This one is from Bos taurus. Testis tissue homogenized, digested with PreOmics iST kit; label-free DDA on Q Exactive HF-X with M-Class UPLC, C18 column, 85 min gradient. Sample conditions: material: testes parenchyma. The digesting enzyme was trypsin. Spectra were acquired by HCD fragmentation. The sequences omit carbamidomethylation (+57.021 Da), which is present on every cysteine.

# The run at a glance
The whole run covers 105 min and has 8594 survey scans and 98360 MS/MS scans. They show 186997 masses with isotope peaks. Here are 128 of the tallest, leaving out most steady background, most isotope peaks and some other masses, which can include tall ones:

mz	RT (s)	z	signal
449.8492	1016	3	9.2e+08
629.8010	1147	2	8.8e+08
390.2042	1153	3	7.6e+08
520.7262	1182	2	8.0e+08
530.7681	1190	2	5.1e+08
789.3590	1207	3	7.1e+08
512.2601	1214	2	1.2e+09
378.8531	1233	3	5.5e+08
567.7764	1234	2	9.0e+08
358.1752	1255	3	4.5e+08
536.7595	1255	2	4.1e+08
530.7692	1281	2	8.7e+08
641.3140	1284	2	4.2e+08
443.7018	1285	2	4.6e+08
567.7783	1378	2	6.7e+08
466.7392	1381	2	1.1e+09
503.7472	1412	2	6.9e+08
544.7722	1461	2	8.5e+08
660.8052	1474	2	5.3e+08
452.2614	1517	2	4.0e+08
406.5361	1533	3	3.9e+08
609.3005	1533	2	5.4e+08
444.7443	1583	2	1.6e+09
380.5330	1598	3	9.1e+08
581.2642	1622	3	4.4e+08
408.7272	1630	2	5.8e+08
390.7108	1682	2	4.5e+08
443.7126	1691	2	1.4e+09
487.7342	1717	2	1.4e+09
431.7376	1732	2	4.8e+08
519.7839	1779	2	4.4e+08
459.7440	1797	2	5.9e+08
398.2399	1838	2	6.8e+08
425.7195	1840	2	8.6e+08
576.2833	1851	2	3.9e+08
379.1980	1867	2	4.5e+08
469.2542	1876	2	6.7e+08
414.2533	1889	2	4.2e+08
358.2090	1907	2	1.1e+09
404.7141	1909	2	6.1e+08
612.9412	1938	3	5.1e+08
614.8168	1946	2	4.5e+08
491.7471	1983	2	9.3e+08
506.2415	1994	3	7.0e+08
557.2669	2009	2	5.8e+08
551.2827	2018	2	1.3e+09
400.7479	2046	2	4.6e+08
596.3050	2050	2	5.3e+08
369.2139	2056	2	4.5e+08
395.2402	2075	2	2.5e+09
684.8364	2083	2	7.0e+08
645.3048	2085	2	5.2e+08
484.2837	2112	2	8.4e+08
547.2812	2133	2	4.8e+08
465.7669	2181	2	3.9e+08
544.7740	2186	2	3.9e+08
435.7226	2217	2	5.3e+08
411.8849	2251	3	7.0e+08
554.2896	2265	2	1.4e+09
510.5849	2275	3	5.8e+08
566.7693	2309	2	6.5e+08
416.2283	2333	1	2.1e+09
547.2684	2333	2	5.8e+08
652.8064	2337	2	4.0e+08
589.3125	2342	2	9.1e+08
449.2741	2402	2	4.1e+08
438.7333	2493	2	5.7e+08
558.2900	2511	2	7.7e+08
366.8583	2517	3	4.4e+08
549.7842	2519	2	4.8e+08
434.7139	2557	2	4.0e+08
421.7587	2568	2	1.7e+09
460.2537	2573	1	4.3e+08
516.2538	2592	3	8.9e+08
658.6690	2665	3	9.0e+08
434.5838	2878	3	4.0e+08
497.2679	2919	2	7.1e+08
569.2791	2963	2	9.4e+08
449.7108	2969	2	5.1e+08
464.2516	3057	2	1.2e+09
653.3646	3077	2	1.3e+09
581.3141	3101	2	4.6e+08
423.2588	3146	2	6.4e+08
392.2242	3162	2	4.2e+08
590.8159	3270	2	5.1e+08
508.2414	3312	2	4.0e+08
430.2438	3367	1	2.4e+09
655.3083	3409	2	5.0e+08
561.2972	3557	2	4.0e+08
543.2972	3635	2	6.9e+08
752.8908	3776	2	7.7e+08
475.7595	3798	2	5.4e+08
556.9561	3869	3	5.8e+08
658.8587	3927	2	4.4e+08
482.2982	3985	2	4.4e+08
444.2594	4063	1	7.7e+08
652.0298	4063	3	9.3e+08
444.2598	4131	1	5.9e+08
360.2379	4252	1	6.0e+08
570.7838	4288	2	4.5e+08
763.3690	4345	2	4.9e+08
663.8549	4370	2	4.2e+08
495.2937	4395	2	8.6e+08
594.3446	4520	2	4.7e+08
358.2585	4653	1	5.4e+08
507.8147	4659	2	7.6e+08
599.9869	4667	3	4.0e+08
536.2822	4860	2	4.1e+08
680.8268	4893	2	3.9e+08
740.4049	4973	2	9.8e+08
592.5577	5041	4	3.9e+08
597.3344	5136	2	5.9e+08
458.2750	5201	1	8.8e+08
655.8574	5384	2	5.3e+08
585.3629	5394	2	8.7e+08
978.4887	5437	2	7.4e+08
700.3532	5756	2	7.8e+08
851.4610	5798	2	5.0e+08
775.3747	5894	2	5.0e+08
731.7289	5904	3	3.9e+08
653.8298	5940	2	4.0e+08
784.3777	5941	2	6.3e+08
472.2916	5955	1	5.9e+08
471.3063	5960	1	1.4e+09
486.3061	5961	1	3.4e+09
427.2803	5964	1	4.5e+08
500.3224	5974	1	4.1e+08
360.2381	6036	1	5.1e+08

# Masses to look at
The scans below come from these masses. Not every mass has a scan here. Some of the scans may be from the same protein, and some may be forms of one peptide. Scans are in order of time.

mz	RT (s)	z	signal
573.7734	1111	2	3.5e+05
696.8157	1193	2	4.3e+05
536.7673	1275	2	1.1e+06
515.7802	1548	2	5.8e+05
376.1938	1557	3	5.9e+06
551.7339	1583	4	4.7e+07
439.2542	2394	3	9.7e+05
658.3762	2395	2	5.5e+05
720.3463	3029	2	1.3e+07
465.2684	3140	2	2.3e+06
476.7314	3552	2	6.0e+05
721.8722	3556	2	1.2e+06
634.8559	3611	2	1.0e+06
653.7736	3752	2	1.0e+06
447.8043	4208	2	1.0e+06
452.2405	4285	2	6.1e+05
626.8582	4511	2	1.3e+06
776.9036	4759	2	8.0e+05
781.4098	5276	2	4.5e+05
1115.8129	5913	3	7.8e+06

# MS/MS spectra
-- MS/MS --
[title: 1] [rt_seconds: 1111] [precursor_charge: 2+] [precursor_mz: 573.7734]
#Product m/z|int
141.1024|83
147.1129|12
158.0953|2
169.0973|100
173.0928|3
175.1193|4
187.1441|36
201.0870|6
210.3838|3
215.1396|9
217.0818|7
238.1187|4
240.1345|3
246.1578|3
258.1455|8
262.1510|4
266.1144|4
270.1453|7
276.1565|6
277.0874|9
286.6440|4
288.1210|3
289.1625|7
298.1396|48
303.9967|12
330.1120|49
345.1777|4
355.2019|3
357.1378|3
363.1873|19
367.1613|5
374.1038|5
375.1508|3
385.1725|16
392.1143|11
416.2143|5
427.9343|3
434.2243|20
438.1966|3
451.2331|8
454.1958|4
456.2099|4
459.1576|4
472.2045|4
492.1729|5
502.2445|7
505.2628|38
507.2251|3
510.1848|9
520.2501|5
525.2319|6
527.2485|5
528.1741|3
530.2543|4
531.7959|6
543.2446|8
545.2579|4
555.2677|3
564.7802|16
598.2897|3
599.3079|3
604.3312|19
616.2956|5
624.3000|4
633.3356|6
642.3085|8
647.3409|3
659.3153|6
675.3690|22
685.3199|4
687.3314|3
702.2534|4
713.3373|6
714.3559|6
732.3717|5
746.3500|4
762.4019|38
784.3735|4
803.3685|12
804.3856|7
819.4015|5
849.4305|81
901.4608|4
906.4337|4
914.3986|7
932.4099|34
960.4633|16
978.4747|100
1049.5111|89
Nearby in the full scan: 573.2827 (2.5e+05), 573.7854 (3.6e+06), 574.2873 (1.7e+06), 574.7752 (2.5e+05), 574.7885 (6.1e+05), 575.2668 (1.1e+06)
Marked peaks: 158.0953 [y1-NH3], 175.1193 [y1], 187.1441 [a2], 215.1396 [b2], 286.6440 [y5++], 289.1625 [y2], 659.3153 [y6], 746.3500 [y7], 803.3685 [y8], 914.3986 [y9-H2O], 932.4099 [y9]
Best match: TIEGSSPADNR
How sure: 0.90

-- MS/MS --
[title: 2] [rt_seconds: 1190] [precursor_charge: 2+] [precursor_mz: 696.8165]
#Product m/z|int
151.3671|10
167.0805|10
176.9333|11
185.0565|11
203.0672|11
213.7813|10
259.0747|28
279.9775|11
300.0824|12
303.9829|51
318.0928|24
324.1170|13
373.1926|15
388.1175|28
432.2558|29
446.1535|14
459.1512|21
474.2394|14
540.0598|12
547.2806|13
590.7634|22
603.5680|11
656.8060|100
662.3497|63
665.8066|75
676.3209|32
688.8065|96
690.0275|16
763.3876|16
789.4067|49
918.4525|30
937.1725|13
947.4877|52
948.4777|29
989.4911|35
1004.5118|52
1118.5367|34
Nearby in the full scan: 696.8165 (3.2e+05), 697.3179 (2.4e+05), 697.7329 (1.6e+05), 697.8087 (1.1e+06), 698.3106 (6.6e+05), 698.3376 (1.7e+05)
Marked peaks: 185.0565 [b2-H2O], 203.0672 [b2], 300.0824 [b3-H2O], 318.0928 [b3], 373.1926 [y7-H2O++], 446.1535 [b5], 474.2394 [y9++], 547.2806 [y5-H2O], 662.3497 [y6], 763.3876 [y7], 947.4877 [y9], 1004.5118 [y10]
Best match: DSDAGPSTPTTSTR
How sure: 0.90

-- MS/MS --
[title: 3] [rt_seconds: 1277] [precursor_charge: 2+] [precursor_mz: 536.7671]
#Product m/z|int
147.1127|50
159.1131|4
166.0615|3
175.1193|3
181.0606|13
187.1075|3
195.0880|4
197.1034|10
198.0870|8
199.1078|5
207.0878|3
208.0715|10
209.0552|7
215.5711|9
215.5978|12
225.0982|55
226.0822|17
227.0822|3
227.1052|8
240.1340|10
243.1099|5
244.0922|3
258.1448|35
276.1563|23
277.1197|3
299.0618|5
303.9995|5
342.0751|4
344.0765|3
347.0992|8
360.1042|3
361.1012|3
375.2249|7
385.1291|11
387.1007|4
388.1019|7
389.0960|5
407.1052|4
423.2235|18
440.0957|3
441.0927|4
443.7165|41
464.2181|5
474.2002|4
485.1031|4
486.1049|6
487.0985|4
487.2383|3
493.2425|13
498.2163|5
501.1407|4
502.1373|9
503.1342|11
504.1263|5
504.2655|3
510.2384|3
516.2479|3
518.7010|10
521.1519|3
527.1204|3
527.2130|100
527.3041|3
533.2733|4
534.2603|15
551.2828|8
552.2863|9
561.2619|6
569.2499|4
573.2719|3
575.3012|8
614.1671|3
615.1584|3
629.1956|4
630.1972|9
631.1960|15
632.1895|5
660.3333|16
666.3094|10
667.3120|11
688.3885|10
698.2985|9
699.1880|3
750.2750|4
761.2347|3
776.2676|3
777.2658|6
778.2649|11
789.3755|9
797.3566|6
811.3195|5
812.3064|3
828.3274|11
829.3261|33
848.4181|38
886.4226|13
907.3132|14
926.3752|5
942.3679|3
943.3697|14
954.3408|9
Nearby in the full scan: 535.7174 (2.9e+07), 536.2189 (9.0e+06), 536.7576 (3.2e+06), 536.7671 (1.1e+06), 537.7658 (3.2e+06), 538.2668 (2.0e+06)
Marked peaks: 159.1131 [a2], 175.1193 [y1], 187.1075 [b2], 443.7165 [y7++], 487.2383 [y8++], 561.2619 [y4], 660.3333 [y5], 789.3755 [y6], 886.4226 [y7]
Best match: VSPEVEQER
How sure: 0.90

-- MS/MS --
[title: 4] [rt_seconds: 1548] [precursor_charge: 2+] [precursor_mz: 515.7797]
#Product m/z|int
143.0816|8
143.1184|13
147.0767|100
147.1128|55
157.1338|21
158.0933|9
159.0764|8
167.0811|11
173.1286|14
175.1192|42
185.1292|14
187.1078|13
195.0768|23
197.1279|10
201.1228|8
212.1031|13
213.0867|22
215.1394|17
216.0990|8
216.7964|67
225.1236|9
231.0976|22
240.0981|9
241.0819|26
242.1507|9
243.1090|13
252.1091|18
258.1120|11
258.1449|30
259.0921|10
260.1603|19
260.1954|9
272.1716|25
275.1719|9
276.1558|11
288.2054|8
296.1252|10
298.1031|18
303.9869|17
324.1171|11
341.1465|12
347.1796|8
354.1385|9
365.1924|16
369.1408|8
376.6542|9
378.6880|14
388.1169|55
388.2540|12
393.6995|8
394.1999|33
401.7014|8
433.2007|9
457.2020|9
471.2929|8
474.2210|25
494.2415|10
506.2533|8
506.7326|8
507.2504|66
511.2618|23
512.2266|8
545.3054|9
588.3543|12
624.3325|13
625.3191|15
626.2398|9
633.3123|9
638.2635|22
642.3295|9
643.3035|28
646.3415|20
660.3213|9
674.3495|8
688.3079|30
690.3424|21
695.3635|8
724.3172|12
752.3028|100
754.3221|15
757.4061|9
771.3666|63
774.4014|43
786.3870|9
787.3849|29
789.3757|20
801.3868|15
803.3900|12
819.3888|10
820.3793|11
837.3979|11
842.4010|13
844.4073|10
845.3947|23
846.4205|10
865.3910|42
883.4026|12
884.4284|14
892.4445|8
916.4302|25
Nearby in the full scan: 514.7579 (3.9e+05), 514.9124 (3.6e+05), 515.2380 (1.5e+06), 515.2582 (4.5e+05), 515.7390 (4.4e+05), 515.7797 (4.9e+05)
Marked peaks: 147.1128 [y1], 240.0981 [b2-H2O], 241.0819 [b2-NH3], 258.1120 [b2], 258.1449 [y2-NH3], 275.1719 [y2], 388.2540 [y3], 643.3035 [b5]
Best match: QEKEQLQK
How sure: 0.45

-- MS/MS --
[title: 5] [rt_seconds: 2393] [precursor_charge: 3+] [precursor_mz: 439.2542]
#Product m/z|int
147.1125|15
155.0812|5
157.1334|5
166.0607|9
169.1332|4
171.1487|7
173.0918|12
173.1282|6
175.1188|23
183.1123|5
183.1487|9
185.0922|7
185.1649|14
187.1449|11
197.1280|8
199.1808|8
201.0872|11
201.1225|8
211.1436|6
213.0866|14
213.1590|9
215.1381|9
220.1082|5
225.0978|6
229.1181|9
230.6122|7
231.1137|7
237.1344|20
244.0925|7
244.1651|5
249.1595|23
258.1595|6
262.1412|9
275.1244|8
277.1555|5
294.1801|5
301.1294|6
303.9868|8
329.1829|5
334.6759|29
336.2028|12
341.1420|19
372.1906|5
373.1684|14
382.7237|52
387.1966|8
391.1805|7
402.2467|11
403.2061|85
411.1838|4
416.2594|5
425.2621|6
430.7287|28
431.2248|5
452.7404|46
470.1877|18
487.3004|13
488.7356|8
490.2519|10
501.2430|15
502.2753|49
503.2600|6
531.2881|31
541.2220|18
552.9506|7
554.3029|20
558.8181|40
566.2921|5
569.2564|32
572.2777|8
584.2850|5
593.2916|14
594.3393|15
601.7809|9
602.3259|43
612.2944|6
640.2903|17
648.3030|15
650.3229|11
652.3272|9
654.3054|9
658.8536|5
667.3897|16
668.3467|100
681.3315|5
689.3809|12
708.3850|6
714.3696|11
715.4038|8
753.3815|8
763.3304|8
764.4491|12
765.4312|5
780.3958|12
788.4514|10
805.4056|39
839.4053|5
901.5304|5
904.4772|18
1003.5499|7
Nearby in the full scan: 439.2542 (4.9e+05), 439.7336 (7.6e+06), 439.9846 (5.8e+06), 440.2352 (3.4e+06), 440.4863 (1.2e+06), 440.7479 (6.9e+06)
Marked peaks: 147.1125 [y1], 173.0918 [a2], 201.0872 [b2], 689.3809 [y6], 788.4514 [y7], 901.5304 [y8]
Best match: AEITLVSTKPEK
How sure: 0.90
Another precursor seems to contribute: VPDQEALVVHHENIR/4 at m/z 439.73, with 175.1188 [y1], 197.1280 [b2], 402.2467 [y3], 531.2881 [y4], 569.2564 [b5], 640.2903 [b6], 668.3467 [y5], 753.3815 [b7], 805.4056 [y6], 904.4772 [y7]

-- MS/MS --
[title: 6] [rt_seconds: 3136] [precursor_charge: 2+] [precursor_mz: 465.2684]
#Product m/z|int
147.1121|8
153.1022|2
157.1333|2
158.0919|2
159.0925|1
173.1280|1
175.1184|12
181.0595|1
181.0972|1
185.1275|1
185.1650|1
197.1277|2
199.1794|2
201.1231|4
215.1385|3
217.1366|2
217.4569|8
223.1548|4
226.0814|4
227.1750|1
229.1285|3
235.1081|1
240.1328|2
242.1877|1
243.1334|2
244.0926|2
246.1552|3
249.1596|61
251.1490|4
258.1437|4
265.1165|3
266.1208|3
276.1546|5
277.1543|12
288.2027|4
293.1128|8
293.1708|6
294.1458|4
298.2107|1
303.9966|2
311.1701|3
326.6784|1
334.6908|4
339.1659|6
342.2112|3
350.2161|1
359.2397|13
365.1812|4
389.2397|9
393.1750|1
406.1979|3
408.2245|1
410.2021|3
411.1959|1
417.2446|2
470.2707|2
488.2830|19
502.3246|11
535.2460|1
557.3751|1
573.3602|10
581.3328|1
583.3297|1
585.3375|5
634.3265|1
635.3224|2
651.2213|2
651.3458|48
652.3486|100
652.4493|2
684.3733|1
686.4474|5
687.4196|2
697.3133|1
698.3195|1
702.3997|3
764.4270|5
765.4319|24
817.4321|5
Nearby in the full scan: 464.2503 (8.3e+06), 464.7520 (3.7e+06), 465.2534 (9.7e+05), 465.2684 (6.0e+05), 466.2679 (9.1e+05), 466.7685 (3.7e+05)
Marked peaks: 147.1121 [y1], 226.0814 [b2-H2O], 244.0926 [b2], 258.1437 [y2-H2O], 276.1546 [y2], 339.1659 [b3-H2O], 389.2397 [y3], 410.2021 [b4-H2O], 502.3246 [y4], 573.3602 [y5], 686.4474 [y6]
Best match: ENLAILEK
How sure: 0.90
Another precursor seems to contribute: YLYEIAR/2 at m/z 464.25, with 175.1184 [y1], 246.1552 [y2], 277.1543 [b2], 359.2397 [y3], 488.2830 [y4], 651.3458 [y5], 764.4270 [y6]

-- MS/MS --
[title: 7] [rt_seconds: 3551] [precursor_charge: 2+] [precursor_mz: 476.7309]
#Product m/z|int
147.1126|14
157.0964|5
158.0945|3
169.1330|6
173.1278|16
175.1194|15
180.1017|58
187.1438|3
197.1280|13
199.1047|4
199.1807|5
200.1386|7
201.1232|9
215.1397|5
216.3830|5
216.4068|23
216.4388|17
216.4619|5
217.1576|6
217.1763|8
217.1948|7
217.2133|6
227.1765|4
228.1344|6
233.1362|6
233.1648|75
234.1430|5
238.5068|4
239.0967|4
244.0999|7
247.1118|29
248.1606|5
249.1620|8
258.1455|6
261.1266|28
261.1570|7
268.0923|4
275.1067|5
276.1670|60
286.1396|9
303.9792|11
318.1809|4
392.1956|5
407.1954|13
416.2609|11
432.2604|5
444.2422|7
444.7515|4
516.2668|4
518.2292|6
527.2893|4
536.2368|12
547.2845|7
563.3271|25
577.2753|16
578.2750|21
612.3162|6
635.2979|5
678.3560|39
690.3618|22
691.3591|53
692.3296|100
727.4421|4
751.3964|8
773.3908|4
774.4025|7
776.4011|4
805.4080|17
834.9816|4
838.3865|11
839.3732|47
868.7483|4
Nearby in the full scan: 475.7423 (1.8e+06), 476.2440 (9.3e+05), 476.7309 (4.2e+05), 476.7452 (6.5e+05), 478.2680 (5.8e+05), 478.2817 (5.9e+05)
Marked peaks: no ion series assigned
Best match: unknown

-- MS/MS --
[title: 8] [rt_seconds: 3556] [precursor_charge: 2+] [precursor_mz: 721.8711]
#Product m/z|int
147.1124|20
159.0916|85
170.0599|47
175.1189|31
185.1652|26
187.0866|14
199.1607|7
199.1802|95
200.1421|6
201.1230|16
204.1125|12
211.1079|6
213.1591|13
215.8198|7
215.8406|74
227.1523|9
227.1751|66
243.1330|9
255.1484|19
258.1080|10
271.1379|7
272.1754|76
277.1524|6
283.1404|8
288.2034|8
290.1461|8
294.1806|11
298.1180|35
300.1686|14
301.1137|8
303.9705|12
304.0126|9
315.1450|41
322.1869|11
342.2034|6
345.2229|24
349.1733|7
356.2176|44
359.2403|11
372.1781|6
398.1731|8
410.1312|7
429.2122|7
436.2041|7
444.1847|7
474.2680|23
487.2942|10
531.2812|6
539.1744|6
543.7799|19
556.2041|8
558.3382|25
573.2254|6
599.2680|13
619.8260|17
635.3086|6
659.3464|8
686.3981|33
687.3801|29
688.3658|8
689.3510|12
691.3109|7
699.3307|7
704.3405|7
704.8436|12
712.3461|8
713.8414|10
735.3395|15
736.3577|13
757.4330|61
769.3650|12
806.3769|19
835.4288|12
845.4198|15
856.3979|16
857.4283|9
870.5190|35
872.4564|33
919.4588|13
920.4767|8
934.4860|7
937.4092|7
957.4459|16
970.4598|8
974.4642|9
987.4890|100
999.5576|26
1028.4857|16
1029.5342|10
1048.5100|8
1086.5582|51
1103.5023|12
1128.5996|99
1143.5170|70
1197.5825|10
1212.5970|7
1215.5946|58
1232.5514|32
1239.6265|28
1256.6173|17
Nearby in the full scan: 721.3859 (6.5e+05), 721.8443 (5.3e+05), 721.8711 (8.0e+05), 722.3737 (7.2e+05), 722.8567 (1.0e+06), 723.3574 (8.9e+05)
Marked peaks: 159.0916 [imm. W], 175.1189 [y1], 271.1379 [int(AQA)], 288.2034 [y2], 298.1180 [b2-NH3], 315.1450 [b2], 359.2403 [y3], 372.1781 [int(EEL)], 444.1847 [b3], 487.2942 [y4], 556.2041 [b4-NH3], 558.3382 [y5], 573.2254 [b4], 619.8260 [y11-H2O++], 686.3981 [y6], 757.4330 [y7], 870.5190 [y8], 999.5576 [y9], 1128.5996 [y10], 1239.6265 [y11-NH3]
Best match: WQEELAQAQALR
How sure: 0.99
Another precursor seems to contribute: WIDATSGIYSSDK/2 at m/z 721.84, with 147.1124 [y1], 300.1686 [b2], 349.1733 [y3], 436.2041 [y4], 599.2680 [y5], 712.3461 [y6], 957.4459 [y9], 1028.4857 [y10], 1143.5170 [y11]

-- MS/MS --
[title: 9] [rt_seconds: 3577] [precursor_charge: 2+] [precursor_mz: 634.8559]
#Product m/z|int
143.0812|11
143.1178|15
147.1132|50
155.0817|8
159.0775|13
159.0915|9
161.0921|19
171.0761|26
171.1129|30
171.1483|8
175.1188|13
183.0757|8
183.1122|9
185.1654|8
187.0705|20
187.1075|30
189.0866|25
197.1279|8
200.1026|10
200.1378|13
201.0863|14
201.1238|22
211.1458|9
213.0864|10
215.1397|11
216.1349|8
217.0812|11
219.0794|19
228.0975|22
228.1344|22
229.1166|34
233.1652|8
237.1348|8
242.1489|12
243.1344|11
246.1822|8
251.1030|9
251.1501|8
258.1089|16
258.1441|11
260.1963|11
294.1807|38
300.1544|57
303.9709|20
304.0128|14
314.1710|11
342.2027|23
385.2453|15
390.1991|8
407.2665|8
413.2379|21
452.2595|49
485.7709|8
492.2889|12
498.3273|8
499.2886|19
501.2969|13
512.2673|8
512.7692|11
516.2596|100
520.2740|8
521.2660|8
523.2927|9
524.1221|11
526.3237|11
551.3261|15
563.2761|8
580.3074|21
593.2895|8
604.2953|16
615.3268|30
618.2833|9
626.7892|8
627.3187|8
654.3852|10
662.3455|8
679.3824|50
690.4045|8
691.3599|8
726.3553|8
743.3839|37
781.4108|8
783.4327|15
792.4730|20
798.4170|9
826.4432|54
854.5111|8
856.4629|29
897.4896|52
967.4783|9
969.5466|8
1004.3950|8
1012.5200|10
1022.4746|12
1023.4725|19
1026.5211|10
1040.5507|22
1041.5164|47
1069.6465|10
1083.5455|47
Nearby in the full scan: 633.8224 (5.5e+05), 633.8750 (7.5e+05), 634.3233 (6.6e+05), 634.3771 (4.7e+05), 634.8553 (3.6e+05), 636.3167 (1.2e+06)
Marked peaks: 143.1178 [a2], 171.1129 [b2], 175.1188 [y1], 294.1807 [int(VPP)], 300.1544 [b3], 314.1710 [int(AEI)], 385.2453 [a4], 413.2379 [b4], 452.2595 [y4-CH4SO], 498.3273 [a5], 516.2596 [y4], 526.3237 [b5], 551.3261 [y5-CH4SO], 615.3268 [y5], 654.3852 [b6], 679.3824 [y6-CH4SO], 726.3553 [y6-NH3], 743.3839 [y6], 792.4730 [y7-CH4SO], 856.4629 [y7], 969.5466 [y8]
Best match: VAEILQVPPM(ox)R
How sure: 0.99

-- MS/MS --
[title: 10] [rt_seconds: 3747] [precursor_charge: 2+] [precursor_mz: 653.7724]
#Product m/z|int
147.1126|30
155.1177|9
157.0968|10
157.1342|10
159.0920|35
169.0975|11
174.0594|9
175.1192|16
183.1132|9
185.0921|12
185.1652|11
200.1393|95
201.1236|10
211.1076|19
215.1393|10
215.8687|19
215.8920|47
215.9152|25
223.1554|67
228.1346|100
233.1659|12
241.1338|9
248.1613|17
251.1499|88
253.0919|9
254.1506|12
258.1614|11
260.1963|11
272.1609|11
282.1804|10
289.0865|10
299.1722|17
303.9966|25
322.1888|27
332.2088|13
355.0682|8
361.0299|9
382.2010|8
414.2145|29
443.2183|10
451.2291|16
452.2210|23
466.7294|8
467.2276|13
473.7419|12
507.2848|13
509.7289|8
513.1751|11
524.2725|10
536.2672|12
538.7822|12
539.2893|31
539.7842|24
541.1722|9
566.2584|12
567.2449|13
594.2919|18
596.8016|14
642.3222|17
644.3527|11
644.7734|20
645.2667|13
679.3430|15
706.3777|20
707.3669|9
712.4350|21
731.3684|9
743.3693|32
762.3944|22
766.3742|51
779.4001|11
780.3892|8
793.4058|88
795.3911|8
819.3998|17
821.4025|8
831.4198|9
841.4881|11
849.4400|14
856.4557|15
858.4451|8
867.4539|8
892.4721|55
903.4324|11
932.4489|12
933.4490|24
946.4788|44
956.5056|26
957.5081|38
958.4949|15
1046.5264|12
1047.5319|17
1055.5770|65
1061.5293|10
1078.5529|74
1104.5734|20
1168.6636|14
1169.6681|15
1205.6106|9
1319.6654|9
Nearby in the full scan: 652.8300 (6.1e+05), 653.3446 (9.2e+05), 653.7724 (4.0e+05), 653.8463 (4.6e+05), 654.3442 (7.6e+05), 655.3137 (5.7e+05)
Marked peaks: 174.0594 [b1], 175.1192 [y1], 289.0865 [b2], 322.1888 [y2], 443.2183 [y7-H2O++], 451.2291 [y3], 452.2210 [y7++], 509.7289 [y8++], 513.1751 [a4], 541.1722 [b4], 566.2584 [y4], 567.2449 [y9++], 644.7734 [precursor-H2O++], 645.2667 [precursor-NH3++], 679.3430 [y5], 766.3742 [y6], 903.4324 [y7]
Best match: (ac)-MDDHSLDEFR
How sure: 0.90
Another precursor seems to contribute: HLVDEPQNLIK/2 at m/z 653.36, with 147.1126 [y1], 251.1499 [b2], 260.1963 [y2], 594.2919 [b5], 712.4350 [y6], 819.3998 [b7], 933.4490 [b8], 956.5056 [y8], 1046.5264 [b9], 1055.5770 [y9], 1168.6636 [y10]

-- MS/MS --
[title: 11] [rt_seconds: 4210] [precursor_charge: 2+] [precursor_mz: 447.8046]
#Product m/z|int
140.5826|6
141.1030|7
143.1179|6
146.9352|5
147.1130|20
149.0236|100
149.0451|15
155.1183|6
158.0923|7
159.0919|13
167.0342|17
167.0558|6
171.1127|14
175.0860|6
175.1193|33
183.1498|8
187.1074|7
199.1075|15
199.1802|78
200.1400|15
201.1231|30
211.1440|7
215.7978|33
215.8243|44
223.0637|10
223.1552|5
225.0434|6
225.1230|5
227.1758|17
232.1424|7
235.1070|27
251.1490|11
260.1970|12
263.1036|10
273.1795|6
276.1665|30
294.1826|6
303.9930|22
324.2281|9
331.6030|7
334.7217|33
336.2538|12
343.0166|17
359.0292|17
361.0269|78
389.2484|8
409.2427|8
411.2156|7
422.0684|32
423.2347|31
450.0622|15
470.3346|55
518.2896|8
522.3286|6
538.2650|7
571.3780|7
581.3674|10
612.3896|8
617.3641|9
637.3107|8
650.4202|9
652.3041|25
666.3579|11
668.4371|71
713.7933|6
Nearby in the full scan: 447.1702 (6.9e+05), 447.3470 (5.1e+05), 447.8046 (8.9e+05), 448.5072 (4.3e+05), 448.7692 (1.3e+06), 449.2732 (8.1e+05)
Marked peaks: 147.1130 [y1], 199.1802 [a2], 227.1758 [b2], 260.1970 [y2], 324.2281 [b3], 334.7217 [y6++], 409.2427 [int(LPTP)], 470.3346 [y4], 522.3286 [b5], 571.3780 [y5], 650.4202 [y6-H2O], 668.4371 [y6]
Best match: LLPTPILK
How sure: 0.99

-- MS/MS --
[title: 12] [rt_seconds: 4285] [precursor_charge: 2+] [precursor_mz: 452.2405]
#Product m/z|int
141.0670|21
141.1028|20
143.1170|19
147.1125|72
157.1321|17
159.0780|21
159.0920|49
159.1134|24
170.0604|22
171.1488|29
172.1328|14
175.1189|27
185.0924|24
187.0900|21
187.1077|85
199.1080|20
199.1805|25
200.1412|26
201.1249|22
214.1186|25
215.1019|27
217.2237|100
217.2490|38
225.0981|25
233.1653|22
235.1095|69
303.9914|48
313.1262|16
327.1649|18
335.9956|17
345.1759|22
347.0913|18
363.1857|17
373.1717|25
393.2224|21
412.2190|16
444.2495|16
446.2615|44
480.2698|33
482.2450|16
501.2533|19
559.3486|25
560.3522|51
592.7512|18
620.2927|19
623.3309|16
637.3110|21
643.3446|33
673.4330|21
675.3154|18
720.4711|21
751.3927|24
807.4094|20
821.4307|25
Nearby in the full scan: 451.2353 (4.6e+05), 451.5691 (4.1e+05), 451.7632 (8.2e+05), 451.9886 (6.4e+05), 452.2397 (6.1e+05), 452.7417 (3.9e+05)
Marked peaks: no ion series assigned
Best match: unassigned

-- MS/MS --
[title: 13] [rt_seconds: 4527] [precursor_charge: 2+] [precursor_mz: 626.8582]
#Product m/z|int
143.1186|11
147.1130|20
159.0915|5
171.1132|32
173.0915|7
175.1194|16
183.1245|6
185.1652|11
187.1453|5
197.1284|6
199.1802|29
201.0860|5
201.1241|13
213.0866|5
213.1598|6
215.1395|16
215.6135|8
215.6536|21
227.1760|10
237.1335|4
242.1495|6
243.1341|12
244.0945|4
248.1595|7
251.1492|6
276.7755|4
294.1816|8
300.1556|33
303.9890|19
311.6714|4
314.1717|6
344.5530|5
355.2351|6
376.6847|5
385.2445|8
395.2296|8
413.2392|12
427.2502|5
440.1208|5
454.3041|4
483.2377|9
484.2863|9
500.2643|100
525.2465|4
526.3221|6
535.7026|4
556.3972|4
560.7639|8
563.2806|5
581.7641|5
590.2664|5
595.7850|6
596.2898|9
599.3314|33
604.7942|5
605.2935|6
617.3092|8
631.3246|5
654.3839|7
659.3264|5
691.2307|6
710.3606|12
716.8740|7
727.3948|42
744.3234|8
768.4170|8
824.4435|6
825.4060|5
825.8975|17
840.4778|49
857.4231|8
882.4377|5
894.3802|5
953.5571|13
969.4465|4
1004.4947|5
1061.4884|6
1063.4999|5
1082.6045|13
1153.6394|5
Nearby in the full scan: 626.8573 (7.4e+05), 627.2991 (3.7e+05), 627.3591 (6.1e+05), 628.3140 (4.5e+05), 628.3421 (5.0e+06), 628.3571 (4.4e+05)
Compared with scan 9, the neutral mass is about 16.00 Da lighter. The peaks in common include that scan's b2, b3, b4, b5, b6 and y1. Shifted by that mass: that scan's y4 to 500.2643, y5 to 599.3314, y6 to 727.3948, y7 to 840.4778, y8 to 953.5571.
Marked peaks: 143.1186 [a2], 171.1132 [b2], 173.0915 [int(AE-CO)], 175.1194 [y1], 197.1284 [int(VP)], 199.1802 [int(IL-CO)], 201.0860 [int(AE)], 215.1395 [int(EI-CO)], 227.1760 [int(IL)], 242.1495 [int(LQ)], 243.1341 [int(EI)], 294.1816 [int(VPP)], 300.1556 [b3], 314.1717 [int(AEI)], 355.2351 [int(ILQ)], 385.2445 [a4], 395.2296 [b4-H2O], 413.2392 [b4], 454.3041 [int(ILQV)], 483.2377 [y4-NH3], 500.2643 [y4], 526.3221 [b5], 599.3314 [y5], 654.3839 [b6], 710.3606 [y6-NH3], 727.3948 [y6], 840.4778 [y7], 953.5571 [y8], 1082.6045 [y9], 1153.6394 [y10]
Best match: VAEILQVPPMR
How sure: 0.99

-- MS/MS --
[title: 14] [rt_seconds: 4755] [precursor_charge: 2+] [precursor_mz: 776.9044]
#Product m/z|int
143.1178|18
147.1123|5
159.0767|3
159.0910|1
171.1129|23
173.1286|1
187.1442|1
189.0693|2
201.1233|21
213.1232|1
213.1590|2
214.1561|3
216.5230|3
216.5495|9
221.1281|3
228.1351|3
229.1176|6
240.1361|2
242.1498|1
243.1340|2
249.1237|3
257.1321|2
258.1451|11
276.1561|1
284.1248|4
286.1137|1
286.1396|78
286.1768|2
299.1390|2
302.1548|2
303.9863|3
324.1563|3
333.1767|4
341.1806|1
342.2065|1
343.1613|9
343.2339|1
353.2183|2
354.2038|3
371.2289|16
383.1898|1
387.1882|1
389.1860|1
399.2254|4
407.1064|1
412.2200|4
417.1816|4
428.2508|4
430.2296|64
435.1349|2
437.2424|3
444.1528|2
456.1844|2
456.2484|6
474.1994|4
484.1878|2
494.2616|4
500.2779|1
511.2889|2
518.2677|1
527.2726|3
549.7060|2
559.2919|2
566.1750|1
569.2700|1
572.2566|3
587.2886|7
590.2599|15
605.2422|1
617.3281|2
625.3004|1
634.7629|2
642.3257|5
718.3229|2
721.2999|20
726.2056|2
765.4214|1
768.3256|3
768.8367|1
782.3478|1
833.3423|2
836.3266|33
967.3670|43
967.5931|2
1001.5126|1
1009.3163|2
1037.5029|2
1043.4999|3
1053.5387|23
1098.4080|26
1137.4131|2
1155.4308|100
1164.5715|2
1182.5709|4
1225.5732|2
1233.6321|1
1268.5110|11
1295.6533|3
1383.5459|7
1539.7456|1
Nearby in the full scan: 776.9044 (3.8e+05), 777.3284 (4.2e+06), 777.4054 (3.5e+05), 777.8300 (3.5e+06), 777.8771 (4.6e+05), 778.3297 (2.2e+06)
Marked peaks: 147.1123 [y1], 159.0767 [b2], 240.1361 [b3-H2O], 258.1451 [b3], 343.2339 [a4], 353.2183 [b4-H2O], 371.2289 [b4], 518.2677 [y9-H2O++], 527.2726 [y9++], 625.3004 [y5-NH3], 642.3257 [y5], 1053.5387 [y9], 1164.5715 [y10-H2O], 1182.5709 [y10], 1295.6533 [y11]
Best match: SAVLEPNTVSFNFK
How sure: 0.90
Another precursor seems to contribute: GLDIGMMDMCPGEK/2 at m/z 777.33, with 171.1129 [b2], 276.1561 [y2], 286.1396 [b3], 333.1767 [y3], 399.2254 [b4], 430.2296 [y4], 456.2484 [b5], 587.2886 [b6], 590.2599 [y5], 718.3229 [b7], 721.2999 [y6], 836.3266 [y7], 967.3670 [y8], 1098.4080 [y9], 1155.4308 [y10], 1268.5110 [y11], 1383.5459 [y12]

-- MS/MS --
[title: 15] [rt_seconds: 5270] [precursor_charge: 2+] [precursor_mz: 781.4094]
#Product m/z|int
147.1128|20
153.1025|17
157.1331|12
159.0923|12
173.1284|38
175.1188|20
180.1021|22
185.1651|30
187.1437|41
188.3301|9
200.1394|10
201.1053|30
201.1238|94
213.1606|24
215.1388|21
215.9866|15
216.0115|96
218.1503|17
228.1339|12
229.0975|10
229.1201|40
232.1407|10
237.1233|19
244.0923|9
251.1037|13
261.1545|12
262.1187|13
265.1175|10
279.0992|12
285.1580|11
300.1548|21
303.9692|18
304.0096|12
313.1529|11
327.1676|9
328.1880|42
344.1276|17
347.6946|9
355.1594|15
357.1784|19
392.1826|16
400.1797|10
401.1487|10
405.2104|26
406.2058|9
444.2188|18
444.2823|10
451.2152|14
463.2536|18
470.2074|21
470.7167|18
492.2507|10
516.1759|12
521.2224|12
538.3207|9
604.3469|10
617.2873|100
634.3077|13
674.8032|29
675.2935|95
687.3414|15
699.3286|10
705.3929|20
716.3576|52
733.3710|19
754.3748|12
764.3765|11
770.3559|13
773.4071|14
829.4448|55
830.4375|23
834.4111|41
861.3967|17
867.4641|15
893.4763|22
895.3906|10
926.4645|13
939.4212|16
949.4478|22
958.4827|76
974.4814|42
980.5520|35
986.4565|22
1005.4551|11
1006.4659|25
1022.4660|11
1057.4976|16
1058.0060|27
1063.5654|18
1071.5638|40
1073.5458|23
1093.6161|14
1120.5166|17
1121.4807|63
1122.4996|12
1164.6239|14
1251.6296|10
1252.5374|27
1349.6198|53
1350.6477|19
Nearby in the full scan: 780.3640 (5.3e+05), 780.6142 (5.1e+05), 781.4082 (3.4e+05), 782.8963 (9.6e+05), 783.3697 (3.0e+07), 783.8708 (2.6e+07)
Marked peaks: 175.1188 [y1], 185.1651 [a2], 213.1606 [b2], 328.1880 [b3], 392.1826 [int(DYL)], 405.2104 [y3], 521.2224 [int(DYLE)], 617.2873 [y5], 699.3286 [y6-NH3], 716.3576 [y6], 733.3710 [b6], 829.4448 [y7], 958.4827 [y8], 1071.5638 [y9]
Best match: LVDYLEIVPDTER
How sure: 0.99

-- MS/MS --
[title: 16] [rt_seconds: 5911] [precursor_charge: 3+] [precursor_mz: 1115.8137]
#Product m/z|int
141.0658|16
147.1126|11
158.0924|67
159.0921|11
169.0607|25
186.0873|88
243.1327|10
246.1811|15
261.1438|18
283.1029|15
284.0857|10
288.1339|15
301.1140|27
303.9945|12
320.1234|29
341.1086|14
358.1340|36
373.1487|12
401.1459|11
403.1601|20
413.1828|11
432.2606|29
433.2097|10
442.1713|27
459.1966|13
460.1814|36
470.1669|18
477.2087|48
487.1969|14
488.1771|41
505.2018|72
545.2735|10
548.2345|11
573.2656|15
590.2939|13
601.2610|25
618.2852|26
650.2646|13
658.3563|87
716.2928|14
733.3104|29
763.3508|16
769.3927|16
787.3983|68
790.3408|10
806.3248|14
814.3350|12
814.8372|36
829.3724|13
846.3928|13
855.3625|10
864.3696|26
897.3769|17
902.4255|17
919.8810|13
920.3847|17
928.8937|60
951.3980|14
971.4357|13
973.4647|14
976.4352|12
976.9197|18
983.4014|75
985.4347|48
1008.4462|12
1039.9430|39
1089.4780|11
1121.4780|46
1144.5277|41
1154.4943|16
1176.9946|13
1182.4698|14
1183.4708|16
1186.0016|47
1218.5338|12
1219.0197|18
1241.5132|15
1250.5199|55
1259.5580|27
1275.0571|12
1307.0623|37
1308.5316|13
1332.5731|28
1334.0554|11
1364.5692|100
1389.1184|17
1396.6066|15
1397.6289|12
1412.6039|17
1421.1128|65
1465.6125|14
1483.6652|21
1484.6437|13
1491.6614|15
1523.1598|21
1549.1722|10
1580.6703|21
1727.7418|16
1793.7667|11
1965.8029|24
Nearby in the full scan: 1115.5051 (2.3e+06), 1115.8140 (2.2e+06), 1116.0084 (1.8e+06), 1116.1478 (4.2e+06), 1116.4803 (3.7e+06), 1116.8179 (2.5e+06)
Marked peaks: 147.1126 [y1], 158.0924 [a2], 159.0921 [imm. W], 169.0607 [b2-NH3], 186.0873 [b2], 243.1327 [int(LE)], 246.1811 [y2], 283.1029 [b3-H2O], 284.0857 [b3-NH3], 301.1140 [b3], 320.1234 [int(DGF)], 341.1086 [b4-NH3], 358.1340 [b4], 413.1828 [int(PEW)], 432.2606 [y3], 433.2097 [int(DGFI)], 477.2087 [a5], 487.1969 [b5-H2O], 488.1771 [b5-NH3], 505.2018 [b5], 590.2939 [a6], 601.2610 [b6-NH3], 618.2852 [b6], 658.3563 [y5], 716.2928 [b7-NH3], 733.3104 [b7], 769.3927 [y6-H2O], 787.3983 [y6], 829.3724 [b8-NH3], 846.3928 [b8], 897.3769 [y15++], 902.4255 [y7], 951.3980 [y17-CH4SO++], 973.4647 [y8], 983.4014 [y17++], 1039.9430 [y18++], 1089.4780 [y19-CH4SO++], 1121.4780 [y19++], 1144.5277 [y10], 1176.9946 [y20-H2O++], 1186.0016 [y20++], 1241.5132 [y21-H2O++], 1250.5199 [y21++], 1259.5580 [y11], 1275.0571 [y22-CH4SO++], 1307.0623 [y22++], 1332.5731 [y23-CH4SO++], 1364.5692 [y23++], 1389.1184 [y24-CH4SO++], 1396.6066 [y12], 1412.6039 [y24-NH3++], 1421.1128 [y24++], 1523.1598 [y26++], 1580.6703 [y27++], 1965.8029 [y17]
Best match: NADGFIDLEEYIGDM(ox)YSHDGNADEPEWVK
How sure: 0.99

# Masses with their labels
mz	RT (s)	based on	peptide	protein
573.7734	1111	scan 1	TIEGSSPADNR	MTMR6
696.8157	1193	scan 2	DSDAGPSTPTTSTR	SMARCA4
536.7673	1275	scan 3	VSPEVEQER	TRIM5
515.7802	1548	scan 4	QEKEQLQK (only a guess)	-
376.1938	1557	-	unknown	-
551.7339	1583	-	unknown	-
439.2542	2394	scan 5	AEITLVSTKPEK	COPG2
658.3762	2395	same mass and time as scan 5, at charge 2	AEITLVSTKPEK	COPG2
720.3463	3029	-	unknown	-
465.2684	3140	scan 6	ENLAILEK	UBE2Q2
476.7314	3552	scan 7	unknown	-
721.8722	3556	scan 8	WQEELAQAQALR	FBXW8
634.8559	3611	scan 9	VAEILQVPPM(ox)R	NDUFV2
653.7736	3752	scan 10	(ac)-MDDHSLDEFR	FBXW8
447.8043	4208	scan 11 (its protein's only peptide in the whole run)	LLPTPILK	SEMA4A (rests on one peptide)
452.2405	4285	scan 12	unknown	-
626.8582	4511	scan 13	VAEILQVPPMR	NDUFV2
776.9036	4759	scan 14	SAVLEPNTVSFNFK	MTMR6
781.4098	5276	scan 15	LVDYLEIVPDTER	FBXW8
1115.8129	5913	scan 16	NADGFIDLEEYIGDM(ox)YSHDGNADEPEWVK	CALU

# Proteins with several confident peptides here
- Scans 1 and 14: 2 peptides of Myotubularin related protein 6 (MTMR6, A0AAA9S5S3). These scans cover residues 518-531 and 622-632 of its 659 residues.
- Scans 8, 10 and 15: 3 peptides of F-box/WD repeat-containing protein 8 (FBXW8, E1BGE6). These scans cover residues 1-10, 13-24 and 345-357 of its 599 residues.